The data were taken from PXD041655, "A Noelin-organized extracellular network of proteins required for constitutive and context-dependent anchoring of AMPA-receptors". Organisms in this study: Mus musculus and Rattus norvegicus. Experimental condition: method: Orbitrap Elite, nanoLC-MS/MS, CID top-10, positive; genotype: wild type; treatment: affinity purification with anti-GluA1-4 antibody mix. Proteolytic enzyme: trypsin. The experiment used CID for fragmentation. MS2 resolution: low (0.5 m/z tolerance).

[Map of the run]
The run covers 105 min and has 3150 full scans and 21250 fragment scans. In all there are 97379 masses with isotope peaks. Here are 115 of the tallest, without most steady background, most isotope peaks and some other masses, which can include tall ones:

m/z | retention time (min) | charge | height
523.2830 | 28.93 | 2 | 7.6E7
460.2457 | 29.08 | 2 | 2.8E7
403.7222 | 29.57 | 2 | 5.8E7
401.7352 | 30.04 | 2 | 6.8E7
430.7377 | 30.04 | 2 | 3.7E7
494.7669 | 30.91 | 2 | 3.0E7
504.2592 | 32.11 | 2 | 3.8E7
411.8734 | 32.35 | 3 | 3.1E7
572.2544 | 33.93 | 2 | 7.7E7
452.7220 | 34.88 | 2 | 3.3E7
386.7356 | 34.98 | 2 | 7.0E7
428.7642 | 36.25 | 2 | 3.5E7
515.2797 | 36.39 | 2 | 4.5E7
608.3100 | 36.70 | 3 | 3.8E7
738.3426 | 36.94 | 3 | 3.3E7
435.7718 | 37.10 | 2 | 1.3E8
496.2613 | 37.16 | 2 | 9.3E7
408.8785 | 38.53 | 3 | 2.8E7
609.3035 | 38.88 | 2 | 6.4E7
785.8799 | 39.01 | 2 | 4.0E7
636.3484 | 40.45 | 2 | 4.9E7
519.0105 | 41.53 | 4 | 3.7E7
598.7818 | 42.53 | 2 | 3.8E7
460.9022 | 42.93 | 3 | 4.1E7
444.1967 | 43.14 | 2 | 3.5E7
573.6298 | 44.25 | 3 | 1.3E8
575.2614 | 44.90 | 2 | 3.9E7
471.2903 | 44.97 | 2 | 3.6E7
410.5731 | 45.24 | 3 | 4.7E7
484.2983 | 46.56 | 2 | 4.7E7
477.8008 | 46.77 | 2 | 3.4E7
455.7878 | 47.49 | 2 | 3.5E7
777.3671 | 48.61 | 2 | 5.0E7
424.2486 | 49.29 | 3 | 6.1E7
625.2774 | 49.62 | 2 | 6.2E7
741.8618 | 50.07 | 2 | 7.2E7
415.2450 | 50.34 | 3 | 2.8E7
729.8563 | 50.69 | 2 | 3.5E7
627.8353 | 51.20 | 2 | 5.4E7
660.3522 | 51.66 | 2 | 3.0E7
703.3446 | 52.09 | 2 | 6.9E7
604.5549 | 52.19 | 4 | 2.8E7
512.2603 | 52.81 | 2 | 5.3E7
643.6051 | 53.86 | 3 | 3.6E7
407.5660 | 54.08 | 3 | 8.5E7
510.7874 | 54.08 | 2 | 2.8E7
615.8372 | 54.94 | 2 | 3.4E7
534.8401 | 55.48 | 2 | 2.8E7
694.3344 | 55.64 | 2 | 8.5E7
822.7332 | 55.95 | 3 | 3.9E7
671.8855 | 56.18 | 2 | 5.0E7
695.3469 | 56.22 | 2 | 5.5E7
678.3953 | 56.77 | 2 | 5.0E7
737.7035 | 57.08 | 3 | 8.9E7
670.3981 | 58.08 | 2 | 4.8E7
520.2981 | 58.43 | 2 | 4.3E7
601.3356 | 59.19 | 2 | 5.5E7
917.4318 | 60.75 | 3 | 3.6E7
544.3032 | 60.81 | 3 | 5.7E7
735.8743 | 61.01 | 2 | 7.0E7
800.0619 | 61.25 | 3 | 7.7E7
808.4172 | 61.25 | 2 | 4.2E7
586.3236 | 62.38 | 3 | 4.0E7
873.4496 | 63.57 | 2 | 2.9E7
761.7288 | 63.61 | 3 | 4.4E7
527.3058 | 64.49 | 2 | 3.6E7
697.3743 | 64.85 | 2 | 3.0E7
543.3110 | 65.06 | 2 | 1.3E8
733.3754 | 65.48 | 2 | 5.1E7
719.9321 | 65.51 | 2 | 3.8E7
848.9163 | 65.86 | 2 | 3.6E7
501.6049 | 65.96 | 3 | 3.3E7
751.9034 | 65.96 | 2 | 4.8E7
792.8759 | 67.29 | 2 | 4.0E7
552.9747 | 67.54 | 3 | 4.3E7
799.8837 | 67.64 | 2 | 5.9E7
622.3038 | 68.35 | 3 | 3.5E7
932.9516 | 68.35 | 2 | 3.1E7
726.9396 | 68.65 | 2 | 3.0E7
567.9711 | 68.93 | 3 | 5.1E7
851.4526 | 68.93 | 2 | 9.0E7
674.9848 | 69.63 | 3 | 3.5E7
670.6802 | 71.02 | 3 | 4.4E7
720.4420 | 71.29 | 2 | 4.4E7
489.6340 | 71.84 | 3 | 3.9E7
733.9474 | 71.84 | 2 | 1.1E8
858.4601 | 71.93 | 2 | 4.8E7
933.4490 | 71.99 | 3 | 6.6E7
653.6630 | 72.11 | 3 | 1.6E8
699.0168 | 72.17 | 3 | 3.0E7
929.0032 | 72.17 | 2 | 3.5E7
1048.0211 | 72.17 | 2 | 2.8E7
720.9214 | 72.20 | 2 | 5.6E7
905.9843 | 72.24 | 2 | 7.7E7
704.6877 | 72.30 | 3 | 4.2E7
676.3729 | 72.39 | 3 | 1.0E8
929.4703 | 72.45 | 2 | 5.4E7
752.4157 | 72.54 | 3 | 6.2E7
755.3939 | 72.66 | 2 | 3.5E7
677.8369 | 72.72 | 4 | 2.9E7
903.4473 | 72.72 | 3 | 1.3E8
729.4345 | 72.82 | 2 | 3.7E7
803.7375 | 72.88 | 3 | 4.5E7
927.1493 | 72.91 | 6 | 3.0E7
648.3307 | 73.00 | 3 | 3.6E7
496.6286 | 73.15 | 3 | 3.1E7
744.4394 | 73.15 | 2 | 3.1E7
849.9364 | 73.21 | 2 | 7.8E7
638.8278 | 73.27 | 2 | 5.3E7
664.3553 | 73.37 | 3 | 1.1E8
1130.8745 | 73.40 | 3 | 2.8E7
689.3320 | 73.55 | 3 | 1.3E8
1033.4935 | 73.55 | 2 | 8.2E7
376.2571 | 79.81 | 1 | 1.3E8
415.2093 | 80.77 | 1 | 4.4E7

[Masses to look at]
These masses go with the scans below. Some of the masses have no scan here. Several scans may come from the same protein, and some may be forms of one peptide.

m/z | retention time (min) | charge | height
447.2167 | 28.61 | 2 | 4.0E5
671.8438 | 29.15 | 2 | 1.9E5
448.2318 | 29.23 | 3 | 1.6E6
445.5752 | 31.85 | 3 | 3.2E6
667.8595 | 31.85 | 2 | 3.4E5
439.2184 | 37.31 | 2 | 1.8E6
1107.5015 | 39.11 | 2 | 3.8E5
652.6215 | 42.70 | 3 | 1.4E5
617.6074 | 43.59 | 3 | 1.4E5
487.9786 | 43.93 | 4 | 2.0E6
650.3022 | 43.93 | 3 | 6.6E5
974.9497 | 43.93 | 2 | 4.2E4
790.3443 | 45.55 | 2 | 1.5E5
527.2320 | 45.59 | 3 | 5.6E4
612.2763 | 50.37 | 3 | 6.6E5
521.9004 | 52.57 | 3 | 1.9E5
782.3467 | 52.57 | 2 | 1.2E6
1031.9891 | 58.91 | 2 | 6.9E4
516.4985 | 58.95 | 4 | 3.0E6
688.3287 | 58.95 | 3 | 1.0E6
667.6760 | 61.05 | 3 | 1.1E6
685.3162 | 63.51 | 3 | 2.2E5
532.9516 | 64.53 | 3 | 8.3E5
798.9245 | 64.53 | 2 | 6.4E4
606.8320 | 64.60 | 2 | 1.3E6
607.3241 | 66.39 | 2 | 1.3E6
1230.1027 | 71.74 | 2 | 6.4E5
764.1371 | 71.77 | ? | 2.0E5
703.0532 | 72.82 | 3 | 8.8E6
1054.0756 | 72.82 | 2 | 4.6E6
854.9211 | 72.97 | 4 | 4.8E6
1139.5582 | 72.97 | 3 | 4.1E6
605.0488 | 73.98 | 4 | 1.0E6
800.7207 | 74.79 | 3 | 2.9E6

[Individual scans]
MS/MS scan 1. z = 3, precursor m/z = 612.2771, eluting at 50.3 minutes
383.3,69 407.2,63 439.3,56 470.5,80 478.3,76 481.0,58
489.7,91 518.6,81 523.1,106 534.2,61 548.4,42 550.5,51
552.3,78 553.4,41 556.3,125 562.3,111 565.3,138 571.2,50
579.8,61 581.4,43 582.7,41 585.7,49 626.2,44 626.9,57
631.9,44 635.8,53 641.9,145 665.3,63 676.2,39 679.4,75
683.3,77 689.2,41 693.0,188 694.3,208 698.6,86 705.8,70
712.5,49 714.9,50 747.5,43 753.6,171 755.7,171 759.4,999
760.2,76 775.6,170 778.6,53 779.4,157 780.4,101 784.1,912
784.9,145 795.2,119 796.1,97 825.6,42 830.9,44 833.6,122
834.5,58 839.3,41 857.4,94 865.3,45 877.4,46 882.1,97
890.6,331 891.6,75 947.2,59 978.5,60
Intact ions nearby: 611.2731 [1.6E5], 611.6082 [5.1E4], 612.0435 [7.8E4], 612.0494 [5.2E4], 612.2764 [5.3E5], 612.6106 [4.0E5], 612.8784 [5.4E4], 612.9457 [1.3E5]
Interpretation: DRGQFC[Carbamidomethyl]LTYESAMTR (confidence 99%)
From: Palmitoyl thioesterase CPT1C (Cpt1c, Q8BGD5)
Peak identities:
407.2 y3
478.3 y4
565.3 y5
694.3 y6
857.4 y7
877.4 b7
978.5 b8
489.7 b8 2+
679.4 b11 2+
714.9 b12 2+
830.9 b14 2+
562.3 b9-H2O 2+

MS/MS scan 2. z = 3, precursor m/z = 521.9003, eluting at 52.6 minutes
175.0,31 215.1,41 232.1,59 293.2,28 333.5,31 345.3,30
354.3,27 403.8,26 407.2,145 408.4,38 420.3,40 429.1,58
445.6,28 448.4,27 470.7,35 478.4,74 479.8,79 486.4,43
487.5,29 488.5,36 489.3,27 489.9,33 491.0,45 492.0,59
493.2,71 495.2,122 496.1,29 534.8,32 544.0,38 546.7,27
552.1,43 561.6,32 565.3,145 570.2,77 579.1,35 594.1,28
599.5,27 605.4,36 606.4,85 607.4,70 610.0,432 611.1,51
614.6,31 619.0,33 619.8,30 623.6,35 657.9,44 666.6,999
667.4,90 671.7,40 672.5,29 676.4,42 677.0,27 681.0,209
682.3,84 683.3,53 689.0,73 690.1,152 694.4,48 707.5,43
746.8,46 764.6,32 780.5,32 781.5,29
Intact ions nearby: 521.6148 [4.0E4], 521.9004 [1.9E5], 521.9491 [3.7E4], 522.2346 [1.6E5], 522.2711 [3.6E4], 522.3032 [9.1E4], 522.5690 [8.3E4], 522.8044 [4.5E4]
Relative to scan 1, the neutral mass is about 271.13 Da lighter. Recurring here: scan 1's y3, y4, y5 and y6. Moved by the same mass: scan 1's b7 to 606.4 (b5 here), b8 to 707.5 (b6 here).
Interpretation: GQFC[Carbamidomethyl]LTYESAMTR (confidence 99%)
From: Palmitoyl thioesterase CPT1C (Cpt1c, Q8BGD5)
Peak identities:
407.2 y3
478.4 y4
565.3 y5
694.4 y6
690.1 y11 2+
493.2 b4
606.4 b5
707.5 b6
681.0 y11-H2O 2+
408.4 y3 M+1

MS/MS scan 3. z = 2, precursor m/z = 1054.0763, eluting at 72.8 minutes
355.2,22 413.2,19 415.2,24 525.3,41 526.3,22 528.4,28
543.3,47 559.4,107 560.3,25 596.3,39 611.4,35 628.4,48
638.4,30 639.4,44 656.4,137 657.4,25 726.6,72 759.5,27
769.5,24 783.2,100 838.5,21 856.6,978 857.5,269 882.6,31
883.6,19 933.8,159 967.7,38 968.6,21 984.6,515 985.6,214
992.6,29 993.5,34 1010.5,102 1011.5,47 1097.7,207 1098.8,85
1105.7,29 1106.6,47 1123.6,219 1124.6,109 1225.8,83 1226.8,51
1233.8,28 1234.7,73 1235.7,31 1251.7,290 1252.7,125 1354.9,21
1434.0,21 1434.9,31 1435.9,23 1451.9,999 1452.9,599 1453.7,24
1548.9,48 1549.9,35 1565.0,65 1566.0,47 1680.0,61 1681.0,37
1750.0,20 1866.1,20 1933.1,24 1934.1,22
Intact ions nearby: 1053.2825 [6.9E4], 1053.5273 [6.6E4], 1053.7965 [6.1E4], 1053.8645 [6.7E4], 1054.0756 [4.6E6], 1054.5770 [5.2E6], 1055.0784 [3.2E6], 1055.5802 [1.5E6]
Interpretation: LQWDLPEQIQPSISLALR (confidence 99%)
From: Palmitoyl thioesterase CPT1C (Cpt1c, Q8BGD5)
Peak identities:
559.4 y5
759.5 y7
856.6 y8
984.6 y9
1097.7 y10
1225.8 y11
1354.9 y12
1451.9 y13
726.6 y13 2+
1565.0 y14
783.2 y14 2+
1680.0 y15
1866.1 y16
933.8 y16 2+
543.3 b4
656.4 b5
1010.5 b8
1123.6 b9
1251.7 b10
1548.9 b13
1933.1 b17
838.5 y8-H2O
967.7 y9-NH3
1434.0 y13-H2O
1434.9 y13-NH3
525.3 b4-H2O
638.4 b5-H2O
639.4 b5-NH3
992.6 b8-H2O
993.5 b8-NH3
1105.7 b9-H2O
1106.6 b9-NH3
1233.8 b10-H2O
1234.7 b10-NH3
628.4 a5
560.3 y5 M+1
657.4 b5 M+1
857.5 y8 M+1
968.6 y9-NH3 M+1
985.6 y9 M+1
1011.5 b8 M+1
1098.8 y10 M+1
1124.6 b9 M+1
1226.8 y11 M+1
1235.7 b10-NH3 M+1
1252.7 b10 M+1
1435.9 y13-NH3 M+1
1452.9 y13 M+1
1549.9 b13 M+1
1566.0 y14 M+1
1681.0 y15 M+1
1934.1 b17 M+1

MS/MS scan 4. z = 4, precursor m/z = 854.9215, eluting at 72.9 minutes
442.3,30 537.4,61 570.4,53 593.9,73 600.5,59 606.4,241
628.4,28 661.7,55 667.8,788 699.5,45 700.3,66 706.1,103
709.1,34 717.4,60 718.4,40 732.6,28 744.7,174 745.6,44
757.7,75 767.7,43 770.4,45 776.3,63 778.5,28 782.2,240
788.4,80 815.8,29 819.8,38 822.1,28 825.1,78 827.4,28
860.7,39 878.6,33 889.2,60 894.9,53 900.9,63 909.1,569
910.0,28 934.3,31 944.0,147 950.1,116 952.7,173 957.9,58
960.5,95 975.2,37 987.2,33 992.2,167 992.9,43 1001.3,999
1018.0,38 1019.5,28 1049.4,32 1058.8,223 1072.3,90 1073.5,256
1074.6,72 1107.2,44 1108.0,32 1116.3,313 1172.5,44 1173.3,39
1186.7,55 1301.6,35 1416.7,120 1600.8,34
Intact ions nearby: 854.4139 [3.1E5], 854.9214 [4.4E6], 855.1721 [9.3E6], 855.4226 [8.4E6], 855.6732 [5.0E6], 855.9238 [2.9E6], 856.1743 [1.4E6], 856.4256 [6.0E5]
Interpretation: ALEQQFQDILDDPSPAC[Carbamidomethyl]PLEEHLAALTAAPR (confidence 99%)
From: Palmitoyl thioesterase CPT1C (Cpt1c, Q8BGD5)
Peak identities:
628.4 y6
770.4 y8
825.1 y15 2+
860.7 y16 2+
909.1 y17 2+
606.4 y17 3+
952.7 y18 2+
1001.3 y19 2+
667.8 y19 3+
1058.8 y20 2+
706.1 y20 3+
1116.3 y21 2+
744.7 y21 3+
1172.5 y22 2+
782.2 y22 3+
950.1 y26 3+
570.4 b5
717.4 b6
960.5 b8
1073.5 b9
1186.7 b10
1301.6 b11
1416.7 b12
1600.8 b14
992.2 y19-H2O 2+
1072.3 y29-H2O 3+
827.4 b7-H2O
1074.6 b9 M+1

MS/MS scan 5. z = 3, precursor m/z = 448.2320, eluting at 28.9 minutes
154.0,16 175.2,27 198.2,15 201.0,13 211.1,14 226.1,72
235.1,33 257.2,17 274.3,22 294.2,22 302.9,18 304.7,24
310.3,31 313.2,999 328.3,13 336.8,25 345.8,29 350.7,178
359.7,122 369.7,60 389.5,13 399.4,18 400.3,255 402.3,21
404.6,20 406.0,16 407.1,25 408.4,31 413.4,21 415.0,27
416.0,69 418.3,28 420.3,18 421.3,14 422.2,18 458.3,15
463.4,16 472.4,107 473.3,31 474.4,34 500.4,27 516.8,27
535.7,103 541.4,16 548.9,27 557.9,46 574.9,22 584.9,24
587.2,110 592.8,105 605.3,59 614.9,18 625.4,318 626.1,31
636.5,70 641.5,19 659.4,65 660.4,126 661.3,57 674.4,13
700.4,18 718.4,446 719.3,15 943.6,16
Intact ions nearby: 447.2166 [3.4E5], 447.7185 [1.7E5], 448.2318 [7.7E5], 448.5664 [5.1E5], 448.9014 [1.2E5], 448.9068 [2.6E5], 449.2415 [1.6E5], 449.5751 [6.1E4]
Interpretation: GHPDPTLPQPQR (confidence 99%)
From: Palmitoyl thioesterase CPT1C (Cpt1c, Q8BGD5)
Peak identities:
175.2 y1
400.3 y3
625.4 y5
313.2 y5 2+
369.7 y6 2+
574.9 y10 2+
407.1 b4
605.3 b6
718.4 b7
359.7 b7 2+
408.4 b8 2+
472.4 b9 2+
584.9 b11 2+
587.2 b6-H2O
350.7 b7-H2O 2+
719.3 b7 M+1

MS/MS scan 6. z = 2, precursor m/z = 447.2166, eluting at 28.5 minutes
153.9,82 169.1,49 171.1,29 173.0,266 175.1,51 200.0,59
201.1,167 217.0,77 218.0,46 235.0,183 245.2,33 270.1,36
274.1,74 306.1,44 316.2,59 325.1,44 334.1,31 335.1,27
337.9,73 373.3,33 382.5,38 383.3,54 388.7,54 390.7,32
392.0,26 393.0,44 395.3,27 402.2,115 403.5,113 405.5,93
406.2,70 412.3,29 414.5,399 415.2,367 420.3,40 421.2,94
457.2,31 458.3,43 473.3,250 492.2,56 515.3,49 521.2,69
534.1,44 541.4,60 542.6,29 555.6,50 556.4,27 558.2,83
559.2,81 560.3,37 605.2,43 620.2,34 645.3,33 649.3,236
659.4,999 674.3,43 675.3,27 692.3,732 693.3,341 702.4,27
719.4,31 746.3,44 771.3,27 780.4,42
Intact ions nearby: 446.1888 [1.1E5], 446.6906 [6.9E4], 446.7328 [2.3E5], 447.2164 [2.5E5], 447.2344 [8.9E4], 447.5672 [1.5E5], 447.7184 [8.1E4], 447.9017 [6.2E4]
Interpretation: SM[Oxidation]WAQVR (confidence 99%)
From: Palmitoyl thioesterase CPT1C (Cpt1c, Q8BGD5)
Peak identities:
175.1 y1
274.1 y2
402.2 y3
473.3 y4
659.4 y5
235.0 b2
421.2 b3
492.2 b4
620.2 b5
719.4 b6
217.0 b2-H2O
702.4 b6-NH3

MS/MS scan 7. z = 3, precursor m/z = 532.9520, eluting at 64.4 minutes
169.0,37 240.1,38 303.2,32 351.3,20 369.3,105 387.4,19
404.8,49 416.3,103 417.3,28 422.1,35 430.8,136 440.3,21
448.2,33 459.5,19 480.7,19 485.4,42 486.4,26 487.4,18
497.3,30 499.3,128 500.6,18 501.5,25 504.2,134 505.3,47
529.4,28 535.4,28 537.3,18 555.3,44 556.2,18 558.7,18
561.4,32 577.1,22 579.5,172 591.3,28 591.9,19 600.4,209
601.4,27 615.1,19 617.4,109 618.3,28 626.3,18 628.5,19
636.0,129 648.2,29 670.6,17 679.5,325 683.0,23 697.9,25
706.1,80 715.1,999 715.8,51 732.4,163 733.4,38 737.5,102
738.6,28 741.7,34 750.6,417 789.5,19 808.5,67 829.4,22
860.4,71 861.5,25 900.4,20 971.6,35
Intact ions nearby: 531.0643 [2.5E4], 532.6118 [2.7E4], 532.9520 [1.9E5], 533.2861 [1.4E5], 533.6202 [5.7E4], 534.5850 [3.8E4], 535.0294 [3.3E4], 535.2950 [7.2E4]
Interpretation: PAASLDAYAHALLAGR (confidence 99%)
From: Palmitoyl thioesterase CPT1C (Cpt1c, Q8BGD5)
Peak identities:
303.2 y3
416.3 y4
529.4 y5
600.4 y6
737.5 y7
369.3 y7 2+
808.5 y8
404.8 y8 2+
971.6 y9
579.5 y11 2+
636.0 y12 2+
679.5 y13 2+
715.1 y14 2+
750.6 y15 2+
169.0 b2
240.1 b3
440.3 b5
555.3 b6
626.3 b7
789.5 b8
860.4 b9
430.8 b9 2+
499.3 b10 2+
591.3 b12 2+
706.1 y14-H2O 2+
417.3 y4 M+1
556.2 b6 M+1
601.4 y6 M+1
738.6 y7 M+1
861.5 b9 M+1

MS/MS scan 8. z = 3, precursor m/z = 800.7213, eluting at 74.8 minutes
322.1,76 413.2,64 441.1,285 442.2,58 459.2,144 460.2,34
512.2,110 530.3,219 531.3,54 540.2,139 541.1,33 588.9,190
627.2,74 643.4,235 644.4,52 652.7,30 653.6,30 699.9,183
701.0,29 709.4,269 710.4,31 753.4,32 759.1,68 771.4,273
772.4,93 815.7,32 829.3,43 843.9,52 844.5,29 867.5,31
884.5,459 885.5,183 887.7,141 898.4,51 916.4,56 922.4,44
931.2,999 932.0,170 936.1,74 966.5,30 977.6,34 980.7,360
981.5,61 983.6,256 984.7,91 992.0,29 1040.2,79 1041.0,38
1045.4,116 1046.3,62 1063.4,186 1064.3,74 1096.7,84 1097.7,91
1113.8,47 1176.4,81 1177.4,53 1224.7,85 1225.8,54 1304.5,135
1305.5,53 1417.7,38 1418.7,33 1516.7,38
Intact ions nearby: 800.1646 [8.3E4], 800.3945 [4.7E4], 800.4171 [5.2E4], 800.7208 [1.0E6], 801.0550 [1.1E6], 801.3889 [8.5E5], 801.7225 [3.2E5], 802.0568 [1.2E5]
Interpretation: C[Pyro-carbamidomethyl]C[Carbamidomethyl]HVSSDSFIQLVLQLAHFR (confidence 75%)
From: Palmitoyl thioesterase CPT1C (Cpt1c, Q8BGD5), if the peptide is right
Peak identities:
322.1 y2
459.2 y3
530.3 y4
643.4 y5
771.4 y6
884.5 y7
983.6 y8
1096.7 y9
1224.7 y10
887.7 y15 2+
931.2 y16 2+
980.7 y17 2+
699.9 y18 3+
441.1 b3
540.2 b4
627.2 b5
829.3 b7
916.4 b8
1063.4 b9
1176.4 b10
588.9 b10 2+
1304.5 b11
652.7 b11 2+
1417.7 b12
709.4 b12 2+
1516.7 b13
936.1 b16 2+
753.4 y6-H2O
867.5 y7-NH3
966.5 y8-NH3
898.4 b8-H2O
1045.4 b9-H2O
413.2 a3
512.2 a4 or y4-H2O
460.2 y3 M+1
531.3 y4 M+1
541.1 b4 M+1
644.4 y5 M+1
772.4 y6 M+1
885.5 y7 M+1
984.7 y8 M+1
1046.3 b9-H2O M+1
1064.3 b9 M+1
1177.4 b10 M+1
1225.8 y10 M+1
1305.5 b11 M+1
1418.7 b12 M+1

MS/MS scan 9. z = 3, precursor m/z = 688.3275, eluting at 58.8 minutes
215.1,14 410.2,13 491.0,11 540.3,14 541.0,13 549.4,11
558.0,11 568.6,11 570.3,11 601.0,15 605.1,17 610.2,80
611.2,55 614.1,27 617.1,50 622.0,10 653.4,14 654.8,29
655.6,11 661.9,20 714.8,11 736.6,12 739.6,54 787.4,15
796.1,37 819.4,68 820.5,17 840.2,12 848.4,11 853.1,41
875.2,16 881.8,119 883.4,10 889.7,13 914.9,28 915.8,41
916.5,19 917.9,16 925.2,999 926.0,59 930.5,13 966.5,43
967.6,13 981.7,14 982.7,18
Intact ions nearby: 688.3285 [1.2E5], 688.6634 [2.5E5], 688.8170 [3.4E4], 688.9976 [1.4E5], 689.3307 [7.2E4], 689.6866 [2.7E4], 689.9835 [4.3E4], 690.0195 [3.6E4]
Interpretation: TLSGNIDC[Carbamidomethyl]HVFPFSHFGK (confidence 99%)
From: Palmitoyl thioesterase CPT1C (Cpt1c, Q8BGD5)
Peak identities:
819.4 y7
966.5 y8
739.6 y12 2+
796.1 y13 2+
853.1 y14 2+
881.8 y15 2+
925.2 y16 2+
617.1 y16 3+
654.8 y17 3+
915.8 y16-H2O 2+
820.5 y7 M+1
967.6 y8 M+1

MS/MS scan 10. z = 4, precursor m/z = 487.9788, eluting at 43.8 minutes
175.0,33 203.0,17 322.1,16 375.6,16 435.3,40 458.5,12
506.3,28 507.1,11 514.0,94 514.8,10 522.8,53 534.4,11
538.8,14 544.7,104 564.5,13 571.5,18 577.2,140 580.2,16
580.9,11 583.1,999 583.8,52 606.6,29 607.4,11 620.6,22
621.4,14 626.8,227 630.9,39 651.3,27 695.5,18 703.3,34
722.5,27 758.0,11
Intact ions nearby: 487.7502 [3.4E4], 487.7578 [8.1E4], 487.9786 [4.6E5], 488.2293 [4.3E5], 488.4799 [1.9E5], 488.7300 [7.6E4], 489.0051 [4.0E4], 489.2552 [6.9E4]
Interpretation: AMDNKETDQHC[Carbamidomethyl]LALFR (confidence 99%)
From: Palmitoyl thioesterase CPT1C (Cpt1c, Q8BGD5)
Peak identities:
435.3 y3
506.3 y4
522.8 y8 2+
630.9 y10 2+
544.7 y13 3+
583.1 y14 3+
626.8 y15 3+
722.5 b12 2+
514.0 y8-H2O 2+ or y8-NH3 2+
507.1 y4 M+1

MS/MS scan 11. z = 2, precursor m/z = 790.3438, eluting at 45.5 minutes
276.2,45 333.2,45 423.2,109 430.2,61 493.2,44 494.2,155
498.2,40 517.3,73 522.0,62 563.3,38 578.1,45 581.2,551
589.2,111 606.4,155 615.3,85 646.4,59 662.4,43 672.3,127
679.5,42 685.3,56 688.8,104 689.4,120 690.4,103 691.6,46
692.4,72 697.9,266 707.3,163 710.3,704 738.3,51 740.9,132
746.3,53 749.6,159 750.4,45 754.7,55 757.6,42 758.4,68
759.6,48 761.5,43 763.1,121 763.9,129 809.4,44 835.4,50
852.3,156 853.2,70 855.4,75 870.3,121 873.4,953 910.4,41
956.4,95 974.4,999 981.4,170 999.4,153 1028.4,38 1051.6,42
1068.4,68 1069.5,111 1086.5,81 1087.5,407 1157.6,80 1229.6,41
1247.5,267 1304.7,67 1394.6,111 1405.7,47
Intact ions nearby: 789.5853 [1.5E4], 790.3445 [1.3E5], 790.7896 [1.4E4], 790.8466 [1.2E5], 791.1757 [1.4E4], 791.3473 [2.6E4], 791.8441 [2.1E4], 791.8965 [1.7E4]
Compared with scan 2, this peptide measures about 15.99 Da heavier. The peaks in common include scan 2's b4, b5 and b6. Shifted by that mass, divided by the ion's charge: that scan's y3 to 423.2, y4 to 494.2, y5 to 581.2, y6 to 710.3, y11 2+ to 697.9.
Interpretation: GQFC[Carbamidomethyl]LTYESAM[Oxidation]TR (confidence 99%)
From: Palmitoyl thioesterase CPT1C (Cpt1c, Q8BGD5)
Peak identities:
276.2 y2
423.2 y3
494.2 y4
581.2 y5
710.3 y6
873.4 y7
974.4 y8
1087.5 y9
1247.5 y10
1394.6 y11
697.9 y11 2+
333.2 b3
493.2 b4
606.4 b5
707.3 b6
870.3 b7
999.4 b8
1086.5 b9
1157.6 b10
1304.7 b11
692.4 y6-H2O
855.4 y7-H2O
956.4 y8-H2O
1229.6 y10-H2O
615.3 y10-H2O 2+
688.8 y11-H2O 2+
589.2 b5-NH3
852.3 b7-H2O
981.4 b8-H2O
1068.4 b9-H2O
1069.5 b9-NH3 or y9-H2O

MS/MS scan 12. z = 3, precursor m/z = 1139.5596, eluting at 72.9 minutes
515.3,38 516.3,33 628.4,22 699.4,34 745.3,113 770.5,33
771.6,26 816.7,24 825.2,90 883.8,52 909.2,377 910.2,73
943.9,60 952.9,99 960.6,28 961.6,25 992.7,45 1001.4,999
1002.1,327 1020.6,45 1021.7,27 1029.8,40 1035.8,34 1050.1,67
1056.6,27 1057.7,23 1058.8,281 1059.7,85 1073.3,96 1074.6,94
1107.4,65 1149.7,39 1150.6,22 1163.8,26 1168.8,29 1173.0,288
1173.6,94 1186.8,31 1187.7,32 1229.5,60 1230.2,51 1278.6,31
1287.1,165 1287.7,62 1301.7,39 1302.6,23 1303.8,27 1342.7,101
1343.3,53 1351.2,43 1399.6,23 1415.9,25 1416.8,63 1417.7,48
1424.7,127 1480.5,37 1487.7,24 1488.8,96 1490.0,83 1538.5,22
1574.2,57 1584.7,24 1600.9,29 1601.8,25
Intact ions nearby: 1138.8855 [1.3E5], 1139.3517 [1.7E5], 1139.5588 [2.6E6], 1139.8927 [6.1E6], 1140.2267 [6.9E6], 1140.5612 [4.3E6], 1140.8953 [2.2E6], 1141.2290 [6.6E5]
The same neutral mass as scan 4, at another charge and at about the same time. Recurring here: that scan's y6, y8, y15 2+, y17 2+, y18 2+, y19 2+, y20 2+ and y22 2+.
Interpretation: ALEQQFQDILDDPSPAC[Carbamidomethyl]PLEEHLAALTAAPR (confidence 99%)
From: Palmitoyl thioesterase CPT1C (Cpt1c, Q8BGD5)
Peak identities:
515.3 y5
628.4 y6
770.5 y8
1020.6 y10
1149.7 y11
1278.6 y12
1488.8 y14
745.3 y14 2+
825.2 y15 2+
909.2 y17 2+
952.9 y18 2+
1001.4 y19 2+
1058.8 y20 2+
1173.0 y22 2+
1287.1 y24 2+
960.6 b8
1073.3 b9
1186.8 b10
1301.7 b11
1416.8 b12
1600.9 b14
1056.6 b9-NH3
1399.6 b12-NH3
1021.7 y10 M+1
1057.7 b9-NH3 M+1
1150.6 y11 M+1
1302.6 b11 M+1
1417.7 b12 M+1
1490.0 y14 M+1
1601.8 b14 M+1

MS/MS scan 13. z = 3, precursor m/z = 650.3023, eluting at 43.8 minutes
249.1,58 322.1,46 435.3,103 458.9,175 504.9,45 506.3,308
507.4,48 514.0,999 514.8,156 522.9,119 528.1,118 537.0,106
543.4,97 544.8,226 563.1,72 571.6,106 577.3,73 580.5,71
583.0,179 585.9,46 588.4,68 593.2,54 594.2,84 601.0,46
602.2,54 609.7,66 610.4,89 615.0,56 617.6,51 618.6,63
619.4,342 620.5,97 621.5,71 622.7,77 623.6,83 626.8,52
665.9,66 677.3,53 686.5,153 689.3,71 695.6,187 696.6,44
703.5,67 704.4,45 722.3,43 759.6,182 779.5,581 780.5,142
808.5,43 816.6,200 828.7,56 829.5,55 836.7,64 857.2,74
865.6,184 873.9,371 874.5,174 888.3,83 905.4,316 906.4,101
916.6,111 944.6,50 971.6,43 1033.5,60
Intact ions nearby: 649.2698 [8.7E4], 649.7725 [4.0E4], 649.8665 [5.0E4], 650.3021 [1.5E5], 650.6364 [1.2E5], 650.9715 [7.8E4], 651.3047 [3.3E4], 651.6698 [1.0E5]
Same neutral mass as scan 10, in a different charge state and at about the same time. Shared peaks include that scan's b12 2+, y3, y4, y8 2+, y13 3+ and y14 3+.
Interpretation: AMDNKETDQHC[Carbamidomethyl]LALFR (confidence 99%)
From: Palmitoyl thioesterase CPT1C (Cpt1c, Q8BGD5)
Peak identities:
322.1 y2
435.3 y3
506.3 y4
619.4 y5
779.5 y6
916.6 y7
458.9 y7 2+
522.9 y8 2+
580.5 y9 2+
695.6 y11 2+
759.6 y12 2+
816.6 y13 2+
544.8 y13 3+
873.9 y14 2+
583.0 y14 3+
689.3 b6
905.4 b8
1033.5 b9
585.9 b10 2+
665.9 b11 2+
722.3 b12 2+
571.6 y9-H2O 2+
686.5 y11-H2O 2+
543.4 b14 3+ or b5-NH3
888.3 b15 2+ or b8-NH3
507.4 y4 M+1
620.5 y5 M+1
780.5 y6 M+1
906.4 b8 M+1

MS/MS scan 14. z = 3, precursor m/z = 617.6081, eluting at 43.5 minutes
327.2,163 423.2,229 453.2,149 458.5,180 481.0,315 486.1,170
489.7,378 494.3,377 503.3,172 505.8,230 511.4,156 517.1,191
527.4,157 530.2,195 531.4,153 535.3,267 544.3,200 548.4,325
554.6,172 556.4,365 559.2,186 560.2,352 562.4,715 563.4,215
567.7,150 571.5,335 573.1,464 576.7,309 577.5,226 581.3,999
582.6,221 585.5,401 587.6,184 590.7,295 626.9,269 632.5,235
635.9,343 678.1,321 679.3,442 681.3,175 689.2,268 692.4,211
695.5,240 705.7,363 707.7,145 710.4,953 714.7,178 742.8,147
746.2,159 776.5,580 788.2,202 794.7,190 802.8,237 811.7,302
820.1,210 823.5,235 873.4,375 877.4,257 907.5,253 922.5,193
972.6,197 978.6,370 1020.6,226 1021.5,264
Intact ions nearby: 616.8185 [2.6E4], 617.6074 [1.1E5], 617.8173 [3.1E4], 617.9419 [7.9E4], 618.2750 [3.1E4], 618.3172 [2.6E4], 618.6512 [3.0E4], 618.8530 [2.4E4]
Compared with scan 1, this peptide measures about 15.99 Da heavier. The peaks in common include scan 1's b7, b8, b8 2+ and b11 2+. Shifted by that mass: that scan's y3 to 423.2, y4 to 494.3, y5 to 581.3, y6 to 710.4, y7 to 873.4.
Interpretation: DRGQFC[Carbamidomethyl]LTYESAM[Oxidation]TR (confidence 99%)
From: Palmitoyl thioesterase CPT1C (Cpt1c, Q8BGD5)
Peak identities:
423.2 y3
494.3 y4
581.3 y5
710.4 y6
873.4 y7
544.3 y9 2+
877.4 b7
978.6 b8
489.7 b8 2+
571.5 b9 2+
635.9 b10 2+
679.3 b11 2+
692.4 y6-H2O
481.0 b8-H2O 2+

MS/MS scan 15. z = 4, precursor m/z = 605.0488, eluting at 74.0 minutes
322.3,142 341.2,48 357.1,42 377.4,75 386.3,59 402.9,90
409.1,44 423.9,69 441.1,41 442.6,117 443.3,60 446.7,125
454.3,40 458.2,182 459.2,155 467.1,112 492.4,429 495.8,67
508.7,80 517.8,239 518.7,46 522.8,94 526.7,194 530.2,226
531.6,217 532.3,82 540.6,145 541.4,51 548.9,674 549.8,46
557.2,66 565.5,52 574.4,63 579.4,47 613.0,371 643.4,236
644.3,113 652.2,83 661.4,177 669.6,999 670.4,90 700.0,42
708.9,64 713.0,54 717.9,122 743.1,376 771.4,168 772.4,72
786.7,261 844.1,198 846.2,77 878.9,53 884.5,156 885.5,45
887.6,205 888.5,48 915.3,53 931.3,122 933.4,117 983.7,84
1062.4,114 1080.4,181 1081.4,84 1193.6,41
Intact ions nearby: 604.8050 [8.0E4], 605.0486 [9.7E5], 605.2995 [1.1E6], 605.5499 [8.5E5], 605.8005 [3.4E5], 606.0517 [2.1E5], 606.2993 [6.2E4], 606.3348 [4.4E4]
Interpretation: C[Carbamidomethyl]C[Carbamidomethyl]HVSSDSFIQLVLQLAHFR (confidence 99%)
From: Palmitoyl thioesterase CPT1C (Cpt1c, Q8BGD5)
Peak identities:
322.3 y2
459.2 y3
530.2 y4
643.4 y5
771.4 y6
386.3 y6 2+
884.5 y7
983.7 y8
492.4 y8 2+
548.9 y9 2+
613.0 y10 2+
669.6 y11 2+
446.7 y11 3+
743.1 y12 2+
786.7 y13 2+
844.1 y14 2+
887.6 y15 2+
931.3 y16 2+
458.2 b3
557.2 b4
846.2 b7
423.9 b7 2+
933.4 b8
467.1 b8 2+
1080.4 b9
1193.6 b10
661.4 b11 2+
717.9 b12 2+
915.3 b8-H2O
1062.4 b9-H2O
708.9 b12-H2O 2+
772.4 y6 M+1
885.5 y7 M+1
1081.4 b9 M+1

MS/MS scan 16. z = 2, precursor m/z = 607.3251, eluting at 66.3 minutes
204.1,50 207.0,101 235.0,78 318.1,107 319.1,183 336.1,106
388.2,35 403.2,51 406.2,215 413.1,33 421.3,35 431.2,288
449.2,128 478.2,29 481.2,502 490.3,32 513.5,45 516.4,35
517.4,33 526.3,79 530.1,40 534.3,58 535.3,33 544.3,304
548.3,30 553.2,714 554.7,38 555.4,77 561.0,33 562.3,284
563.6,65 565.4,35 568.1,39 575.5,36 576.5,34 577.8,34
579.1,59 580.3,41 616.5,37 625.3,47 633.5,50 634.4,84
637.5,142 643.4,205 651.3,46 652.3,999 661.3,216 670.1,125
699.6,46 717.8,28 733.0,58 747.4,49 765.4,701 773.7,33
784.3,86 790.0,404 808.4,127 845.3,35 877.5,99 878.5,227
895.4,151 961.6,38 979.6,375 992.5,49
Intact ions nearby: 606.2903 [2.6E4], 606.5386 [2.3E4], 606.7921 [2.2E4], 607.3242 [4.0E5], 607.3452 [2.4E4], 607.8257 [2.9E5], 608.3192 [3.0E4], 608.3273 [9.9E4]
Interpretation: SFTLIVFSN[Deamidated]GK (confidence 99%)
From: Palmitoyl thioesterase CPT1C (Cpt1c, Q8BGD5)
Peak identities:
204.1 y2
319.1 y3
406.2 y4
553.2 y5
652.3 y6
765.4 y7
878.5 y8
979.6 y9
490.3 y9 2+
235.0 b2
336.1 b3
449.2 b4
562.3 b5
661.3 b6
808.4 b7
895.4 b8
388.2 y4-H2O
747.4 y7-H2O
961.6 y9-H2O
481.2 y9-H2O 2+
318.1 b3-H2O
431.2 b4-H2O
544.3 b5-H2O
643.4 b6-H2O
877.5 b8-H2O
992.5 b9-H2O
207.0 a2
421.3 a4
534.3 a5

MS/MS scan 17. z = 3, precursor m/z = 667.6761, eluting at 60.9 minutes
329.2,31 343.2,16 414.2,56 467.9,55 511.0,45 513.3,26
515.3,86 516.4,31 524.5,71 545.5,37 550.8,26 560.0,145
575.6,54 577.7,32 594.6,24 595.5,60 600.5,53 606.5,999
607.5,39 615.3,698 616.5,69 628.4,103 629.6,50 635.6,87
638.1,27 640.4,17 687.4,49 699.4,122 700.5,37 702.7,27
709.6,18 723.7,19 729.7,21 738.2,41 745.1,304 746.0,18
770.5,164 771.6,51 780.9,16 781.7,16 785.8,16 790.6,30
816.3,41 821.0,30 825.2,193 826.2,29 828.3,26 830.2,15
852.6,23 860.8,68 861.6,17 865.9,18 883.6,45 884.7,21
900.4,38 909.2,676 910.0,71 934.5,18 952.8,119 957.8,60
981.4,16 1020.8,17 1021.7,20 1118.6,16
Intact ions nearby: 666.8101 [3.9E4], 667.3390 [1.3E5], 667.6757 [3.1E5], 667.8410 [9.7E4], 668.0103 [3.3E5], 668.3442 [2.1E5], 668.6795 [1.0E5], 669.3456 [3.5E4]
Compared with scan 4, this peptide measures about 1415.65 Da lighter. Shared peaks include scan 4's y6, y8, y15 2+, y17 2+, y17 3+ and y18 2+.
Interpretation: PSPAC[Carbamidomethyl]PLEEHLAALTAAPR (confidence 99%)
From: Palmitoyl thioesterase CPT1C (Cpt1c, Q8BGD5)
Peak identities:
343.2 y3
414.2 y4
515.3 y5
628.4 y6
699.4 y7
770.5 y8
883.6 y9
511.0 y10 2+
745.1 y14 2+
825.2 y15 2+
909.2 y17 2+
606.5 y17 3+
952.8 y18 2+
635.6 y18 3+
513.3 b5
1118.6 b10
560.0 b10 2+
516.4 y5 M+1
700.5 y7 M+1
771.6 y8 M+1
884.7 y9 M+1

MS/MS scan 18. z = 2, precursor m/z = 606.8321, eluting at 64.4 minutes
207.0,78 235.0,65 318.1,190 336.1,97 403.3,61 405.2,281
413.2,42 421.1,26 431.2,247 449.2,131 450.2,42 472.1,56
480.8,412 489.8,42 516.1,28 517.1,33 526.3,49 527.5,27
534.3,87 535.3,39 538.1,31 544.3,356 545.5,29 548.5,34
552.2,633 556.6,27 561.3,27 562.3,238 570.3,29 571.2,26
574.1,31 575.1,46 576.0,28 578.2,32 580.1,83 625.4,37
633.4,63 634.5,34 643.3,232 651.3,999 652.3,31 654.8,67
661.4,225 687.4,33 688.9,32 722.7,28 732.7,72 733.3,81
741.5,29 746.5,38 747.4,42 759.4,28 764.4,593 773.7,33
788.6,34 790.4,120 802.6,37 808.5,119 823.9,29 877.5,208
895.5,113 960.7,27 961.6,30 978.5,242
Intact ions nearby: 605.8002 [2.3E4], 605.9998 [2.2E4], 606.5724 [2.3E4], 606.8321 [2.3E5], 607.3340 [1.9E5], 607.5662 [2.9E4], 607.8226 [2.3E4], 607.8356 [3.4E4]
Against scan 16, the neutral mass is about 0.99 Da lighter. The peaks in common include scan 16's b2, b3, b4, b5, b6, b7 and b8.
Interpretation: SFTLIVFSNGK (confidence 99%)
From: Palmitoyl thioesterase CPT1C (Cpt1c, Q8BGD5)
Peak identities:
405.2 y4
552.2 y5
651.3 y6
764.4 y7
877.5 y8
978.5 y9
489.8 y9 2+
235.0 b2
336.1 b3
449.2 b4
562.3 b5
661.4 b6
808.5 b7
895.5 b8
747.4 y7-NH3
961.6 y9-NH3
480.8 y9-H2O 2+
431.2 b4-H2O
544.3 b5-H2O
643.3 b6-H2O
790.4 b7-H2O
207.0 a2
421.1 a4
318.1 b3-H2O or y3
534.3 a5 or y5-H2O
450.2 b4 M+1
652.3 y6 M+1

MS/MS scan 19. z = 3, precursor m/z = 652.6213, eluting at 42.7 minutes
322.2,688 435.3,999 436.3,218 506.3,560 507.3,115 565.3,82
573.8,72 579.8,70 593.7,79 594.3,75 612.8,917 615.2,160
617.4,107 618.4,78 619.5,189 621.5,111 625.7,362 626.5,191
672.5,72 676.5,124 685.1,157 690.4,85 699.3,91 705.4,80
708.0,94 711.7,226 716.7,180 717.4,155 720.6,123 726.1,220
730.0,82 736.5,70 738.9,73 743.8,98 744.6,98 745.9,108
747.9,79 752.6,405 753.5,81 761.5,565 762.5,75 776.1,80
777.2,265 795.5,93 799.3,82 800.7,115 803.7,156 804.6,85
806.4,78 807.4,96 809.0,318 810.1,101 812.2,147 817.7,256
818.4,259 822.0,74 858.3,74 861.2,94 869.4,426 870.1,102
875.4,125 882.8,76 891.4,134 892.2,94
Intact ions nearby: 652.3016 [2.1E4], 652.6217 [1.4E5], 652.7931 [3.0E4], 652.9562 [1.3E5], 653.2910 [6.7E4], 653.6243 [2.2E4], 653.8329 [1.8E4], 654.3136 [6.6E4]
Against scan 13, this peptide measures about 6.96 Da heavier. The peaks in common include scan 13's y2, y3, y4 and y5.
Interpretation: AM[Oxidation]DNKETDQHC[Trioxidation]LALFR (confidence 85%)
From: Palmitoyl thioesterase CPT1C (Cpt1c, Q8BGD5)
Peak identities:
322.2 y2
435.3 y3
506.3 y4
619.5 y5
812.2 y13 2+
869.4 y14 2+
705.4 b6
806.4 b7
593.7 b10 2+
761.5 b13 2+
891.4 b15 2+
809.0 b14-H2O 2+
752.6 b13-H2O 2+ or y6-H2O
436.3 y3 M+1
507.3 y4 M+1

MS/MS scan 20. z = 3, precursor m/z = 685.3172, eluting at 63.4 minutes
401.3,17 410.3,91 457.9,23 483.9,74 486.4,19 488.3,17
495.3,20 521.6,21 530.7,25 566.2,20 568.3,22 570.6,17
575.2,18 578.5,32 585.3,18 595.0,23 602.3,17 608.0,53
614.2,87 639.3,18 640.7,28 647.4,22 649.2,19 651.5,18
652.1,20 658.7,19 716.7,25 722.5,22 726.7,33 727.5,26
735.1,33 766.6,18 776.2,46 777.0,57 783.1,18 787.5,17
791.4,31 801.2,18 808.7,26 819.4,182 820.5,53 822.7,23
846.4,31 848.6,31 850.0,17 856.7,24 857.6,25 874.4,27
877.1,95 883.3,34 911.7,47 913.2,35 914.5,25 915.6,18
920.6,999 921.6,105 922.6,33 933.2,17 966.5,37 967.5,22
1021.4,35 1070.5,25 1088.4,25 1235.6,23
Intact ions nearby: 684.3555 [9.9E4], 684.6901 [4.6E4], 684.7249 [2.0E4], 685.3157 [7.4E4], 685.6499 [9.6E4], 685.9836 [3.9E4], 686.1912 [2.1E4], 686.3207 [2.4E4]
Compared with scan 9, the neutral mass is about 9.03 Da lighter. The peaks in common include scan 9's y7 and y8. Shifted by that mass, divided by the ion's charge: that scan's y13 2+ to 791.4, y14 2+ to 848.6, y15 2+ to 877.1, y16 2+ to 920.6, y16 3+ to 614.2.
Interpretation: TLSGNIDC[Trioxidation]HVFPFSHFGK (confidence 85%)
From: Palmitoyl thioesterase CPT1C (Cpt1c, Q8BGD5)
Peak identities:
722.5 y6
819.4 y7
410.3 y7 2+
966.5 y8
791.4 y13 2+
848.6 y14 2+
877.1 y15 2+
920.6 y16 2+
614.2 y16 3+
495.3 b9 2+
1088.4 b10
1235.6 b11
568.3 b6-H2O
820.5 y7 M+1
967.5 y8 M+1

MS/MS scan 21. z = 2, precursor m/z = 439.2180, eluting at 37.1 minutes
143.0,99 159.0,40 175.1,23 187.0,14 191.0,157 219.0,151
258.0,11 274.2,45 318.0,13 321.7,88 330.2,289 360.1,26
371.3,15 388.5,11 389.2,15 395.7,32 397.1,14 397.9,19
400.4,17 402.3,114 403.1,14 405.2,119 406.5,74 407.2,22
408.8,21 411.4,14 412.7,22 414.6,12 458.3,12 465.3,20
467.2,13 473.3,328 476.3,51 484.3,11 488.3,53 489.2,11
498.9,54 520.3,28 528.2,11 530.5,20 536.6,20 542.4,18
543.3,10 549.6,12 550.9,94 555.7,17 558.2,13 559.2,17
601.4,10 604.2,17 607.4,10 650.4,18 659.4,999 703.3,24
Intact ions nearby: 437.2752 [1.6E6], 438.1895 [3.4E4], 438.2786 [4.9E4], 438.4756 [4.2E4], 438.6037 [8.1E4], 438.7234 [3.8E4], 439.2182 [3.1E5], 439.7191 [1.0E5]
Compared with scan 6, this peptide measures about 16.00 Da lighter. Shared peaks include that scan's y1, y2, y3, y4 and y5. Moved by the same mass: that scan's b2 to 219.0, b3 to 405.2, b4 to 476.3, b6 to 703.3.
Interpretation: SMWAQVR (confidence 98%)
From: Palmitoyl thioesterase CPT1C (Cpt1c, Q8BGD5)
Peak identities:
175.1 y1
274.2 y2
402.3 y3
473.3 y4
659.4 y5
330.2 y5 2+
395.7 y6 2+
219.0 b2
405.2 b3
476.3 b4
703.3 b6
191.0 a2
159.0 immonium W
403.1 y3 M+1

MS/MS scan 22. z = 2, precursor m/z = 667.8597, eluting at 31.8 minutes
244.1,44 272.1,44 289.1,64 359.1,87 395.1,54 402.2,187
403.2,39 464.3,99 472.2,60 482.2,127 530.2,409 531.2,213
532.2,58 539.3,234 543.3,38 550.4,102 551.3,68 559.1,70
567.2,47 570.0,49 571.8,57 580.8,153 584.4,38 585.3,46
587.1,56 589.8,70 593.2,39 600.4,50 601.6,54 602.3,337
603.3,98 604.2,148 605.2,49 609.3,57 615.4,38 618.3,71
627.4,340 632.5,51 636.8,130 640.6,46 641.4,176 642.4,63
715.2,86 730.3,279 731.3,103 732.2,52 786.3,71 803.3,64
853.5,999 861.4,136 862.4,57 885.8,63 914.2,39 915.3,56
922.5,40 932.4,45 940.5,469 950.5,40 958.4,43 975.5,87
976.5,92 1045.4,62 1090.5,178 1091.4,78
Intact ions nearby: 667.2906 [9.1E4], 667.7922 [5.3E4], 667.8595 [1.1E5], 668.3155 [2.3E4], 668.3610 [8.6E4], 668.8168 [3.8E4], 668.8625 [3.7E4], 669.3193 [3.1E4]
Interpretation: VGTHSPNGLLSPR (confidence 99%)
From: Palmitoyl thioesterase CPT1C (Cpt1c, Q8BGD5)
Peak identities:
272.1 y2
359.1 y3
472.2 y4
585.3 y5
853.5 y8
940.5 y9
539.3 y10 2+
589.8 y11 2+
618.3 y12 2+
395.1 b4
482.2 b5
976.5 b10
922.5 y9-H2O
530.2 y10-H2O 2+
464.3 b5-H2O
958.4 b10-H2O
1045.4 b11-H2O
580.8 b12 2+ or y11-H2O 2+

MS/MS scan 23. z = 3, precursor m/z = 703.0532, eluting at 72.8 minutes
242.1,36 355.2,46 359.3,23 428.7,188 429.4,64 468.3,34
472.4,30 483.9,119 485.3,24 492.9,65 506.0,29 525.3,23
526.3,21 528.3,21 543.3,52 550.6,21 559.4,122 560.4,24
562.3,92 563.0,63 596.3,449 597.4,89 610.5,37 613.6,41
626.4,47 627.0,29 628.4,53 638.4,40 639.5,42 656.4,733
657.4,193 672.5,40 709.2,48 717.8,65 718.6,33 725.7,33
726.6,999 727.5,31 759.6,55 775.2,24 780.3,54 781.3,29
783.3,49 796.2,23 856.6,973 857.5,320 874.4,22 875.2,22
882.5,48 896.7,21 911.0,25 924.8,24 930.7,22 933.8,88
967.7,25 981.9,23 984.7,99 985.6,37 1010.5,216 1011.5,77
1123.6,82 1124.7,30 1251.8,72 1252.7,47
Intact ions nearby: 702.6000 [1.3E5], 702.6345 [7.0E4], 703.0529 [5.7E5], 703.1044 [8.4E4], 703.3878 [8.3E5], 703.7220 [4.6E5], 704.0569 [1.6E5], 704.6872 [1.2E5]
The same neutral mass as scan 3, in a different charge state and at about the same time. Shared peaks include that scan's b9, b10, y5, y7, y8, y9, y13 2+ and y16 2+.
Interpretation: LQWDLPEQIQPSISLALR (confidence 99%)
From: Palmitoyl thioesterase CPT1C (Cpt1c, Q8BGD5)
Peak identities:
359.3 y3
472.4 y4
559.4 y5
672.5 y6
759.6 y7
856.6 y8
428.7 y8 2+
984.7 y9
492.9 y9 2+
613.6 y11 2+
726.6 y13 2+
933.8 y16 2+
242.1 b2
543.3 b4
656.4 b5
882.5 b7
1010.5 b8
1123.6 b9
562.3 b9 2+
1251.8 b10
626.4 b10 2+
483.9 y9-H2O 2+
525.3 b4-H2O
638.4 b5-H2O
628.4 a5
560.4 y5 M+1
657.4 b5 M+1
857.5 y8 M+1
985.6 y9 M+1
1011.5 b8 M+1
1124.7 b9 M+1
1252.7 b10 M+1

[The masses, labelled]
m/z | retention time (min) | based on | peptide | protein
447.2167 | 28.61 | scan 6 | SM[Oxidation]WAQVR | Cpt1c
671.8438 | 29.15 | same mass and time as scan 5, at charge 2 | GHPDPTLPQPQR | Cpt1c
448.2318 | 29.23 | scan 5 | GHPDPTLPQPQR | Cpt1c
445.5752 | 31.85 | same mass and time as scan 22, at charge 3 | VGTHSPNGLLSPR | Cpt1c
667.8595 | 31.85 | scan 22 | VGTHSPNGLLSPR | Cpt1c
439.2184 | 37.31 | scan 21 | SMWAQVR | Cpt1c
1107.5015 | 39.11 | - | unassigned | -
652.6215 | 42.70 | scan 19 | AM[Oxidation]DNKETDQHC[Trioxidation]LALFR | Cpt1c
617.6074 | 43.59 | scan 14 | DRGQFC[Carbamidomethyl]LTYESAM[Oxidation]TR | Cpt1c
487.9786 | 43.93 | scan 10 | AMDNKETDQHC[Carbamidomethyl]LALFR | Cpt1c
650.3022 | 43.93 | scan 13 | AMDNKETDQHC[Carbamidomethyl]LALFR | Cpt1c
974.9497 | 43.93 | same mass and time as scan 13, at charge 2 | AMDNKETDQHC[Carbamidomethyl]LALFR | Cpt1c
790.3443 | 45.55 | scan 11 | GQFC[Carbamidomethyl]LTYESAM[Oxidation]TR | Cpt1c
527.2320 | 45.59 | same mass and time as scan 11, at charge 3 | GQFC[Carbamidomethyl]LTYESAM[Oxidation]TR | Cpt1c
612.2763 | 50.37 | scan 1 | DRGQFC[Carbamidomethyl]LTYESAMTR | Cpt1c
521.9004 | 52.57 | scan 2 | GQFC[Carbamidomethyl]LTYESAMTR | Cpt1c
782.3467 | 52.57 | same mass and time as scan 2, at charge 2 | GQFC[Carbamidomethyl]LTYESAMTR | Cpt1c
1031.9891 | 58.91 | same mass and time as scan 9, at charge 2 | TLSGNIDC[Carbamidomethyl]HVFPFSHFGK | Cpt1c
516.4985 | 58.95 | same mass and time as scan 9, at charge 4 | TLSGNIDC[Carbamidomethyl]HVFPFSHFGK | Cpt1c
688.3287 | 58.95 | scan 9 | TLSGNIDC[Carbamidomethyl]HVFPFSHFGK | Cpt1c
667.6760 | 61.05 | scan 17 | PSPAC[Carbamidomethyl]PLEEHLAALTAAPR | Cpt1c
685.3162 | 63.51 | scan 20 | TLSGNIDC[Trioxidation]HVFPFSHFGK | Cpt1c
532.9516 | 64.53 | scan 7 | PAASLDAYAHALLAGR | Cpt1c
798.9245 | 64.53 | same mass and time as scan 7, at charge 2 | PAASLDAYAHALLAGR | Cpt1c
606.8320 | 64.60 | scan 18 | SFTLIVFSNGK | Cpt1c
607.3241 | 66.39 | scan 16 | SFTLIVFSN[Deamidated]GK | Cpt1c
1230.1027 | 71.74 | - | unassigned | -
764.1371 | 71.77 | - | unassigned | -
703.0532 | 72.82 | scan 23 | LQWDLPEQIQPSISLALR | Cpt1c
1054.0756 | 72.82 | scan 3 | LQWDLPEQIQPSISLALR | Cpt1c
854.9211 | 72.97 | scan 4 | ALEQQFQDILDDPSPAC[Carbamidomethyl]PLEEHLAALTAAPR | Cpt1c
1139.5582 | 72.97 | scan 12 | ALEQQFQDILDDPSPAC[Carbamidomethyl]PLEEHLAALTAAPR | Cpt1c
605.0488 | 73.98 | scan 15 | C[Carbamidomethyl]C[Carbamidomethyl]HVSSDSFIQLVLQLAHFR | Cpt1c
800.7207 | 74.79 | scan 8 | C[Pyro-carbamidomethyl]C[Carbamidomethyl]HVSSDSFIQLVLQLAHFR (uncertain) | Cpt1c, if the peptide is right

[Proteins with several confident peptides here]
- Scans 1, 2, 3, 4, 5, 6, 7, 9, 10, 11, 12, 13, 14, 15, 16, 17, 18, 19, 20, 21, 22 and 23: 13 peptides of Palmitoyl thioesterase CPT1C (Cpt1c, Q8BGD5). These scans cover residues 343-393, 428-443, 452-462, 502-531, 535-552, 557-591 and 614-629 of its 798 residues. Scan 8 may belong here too.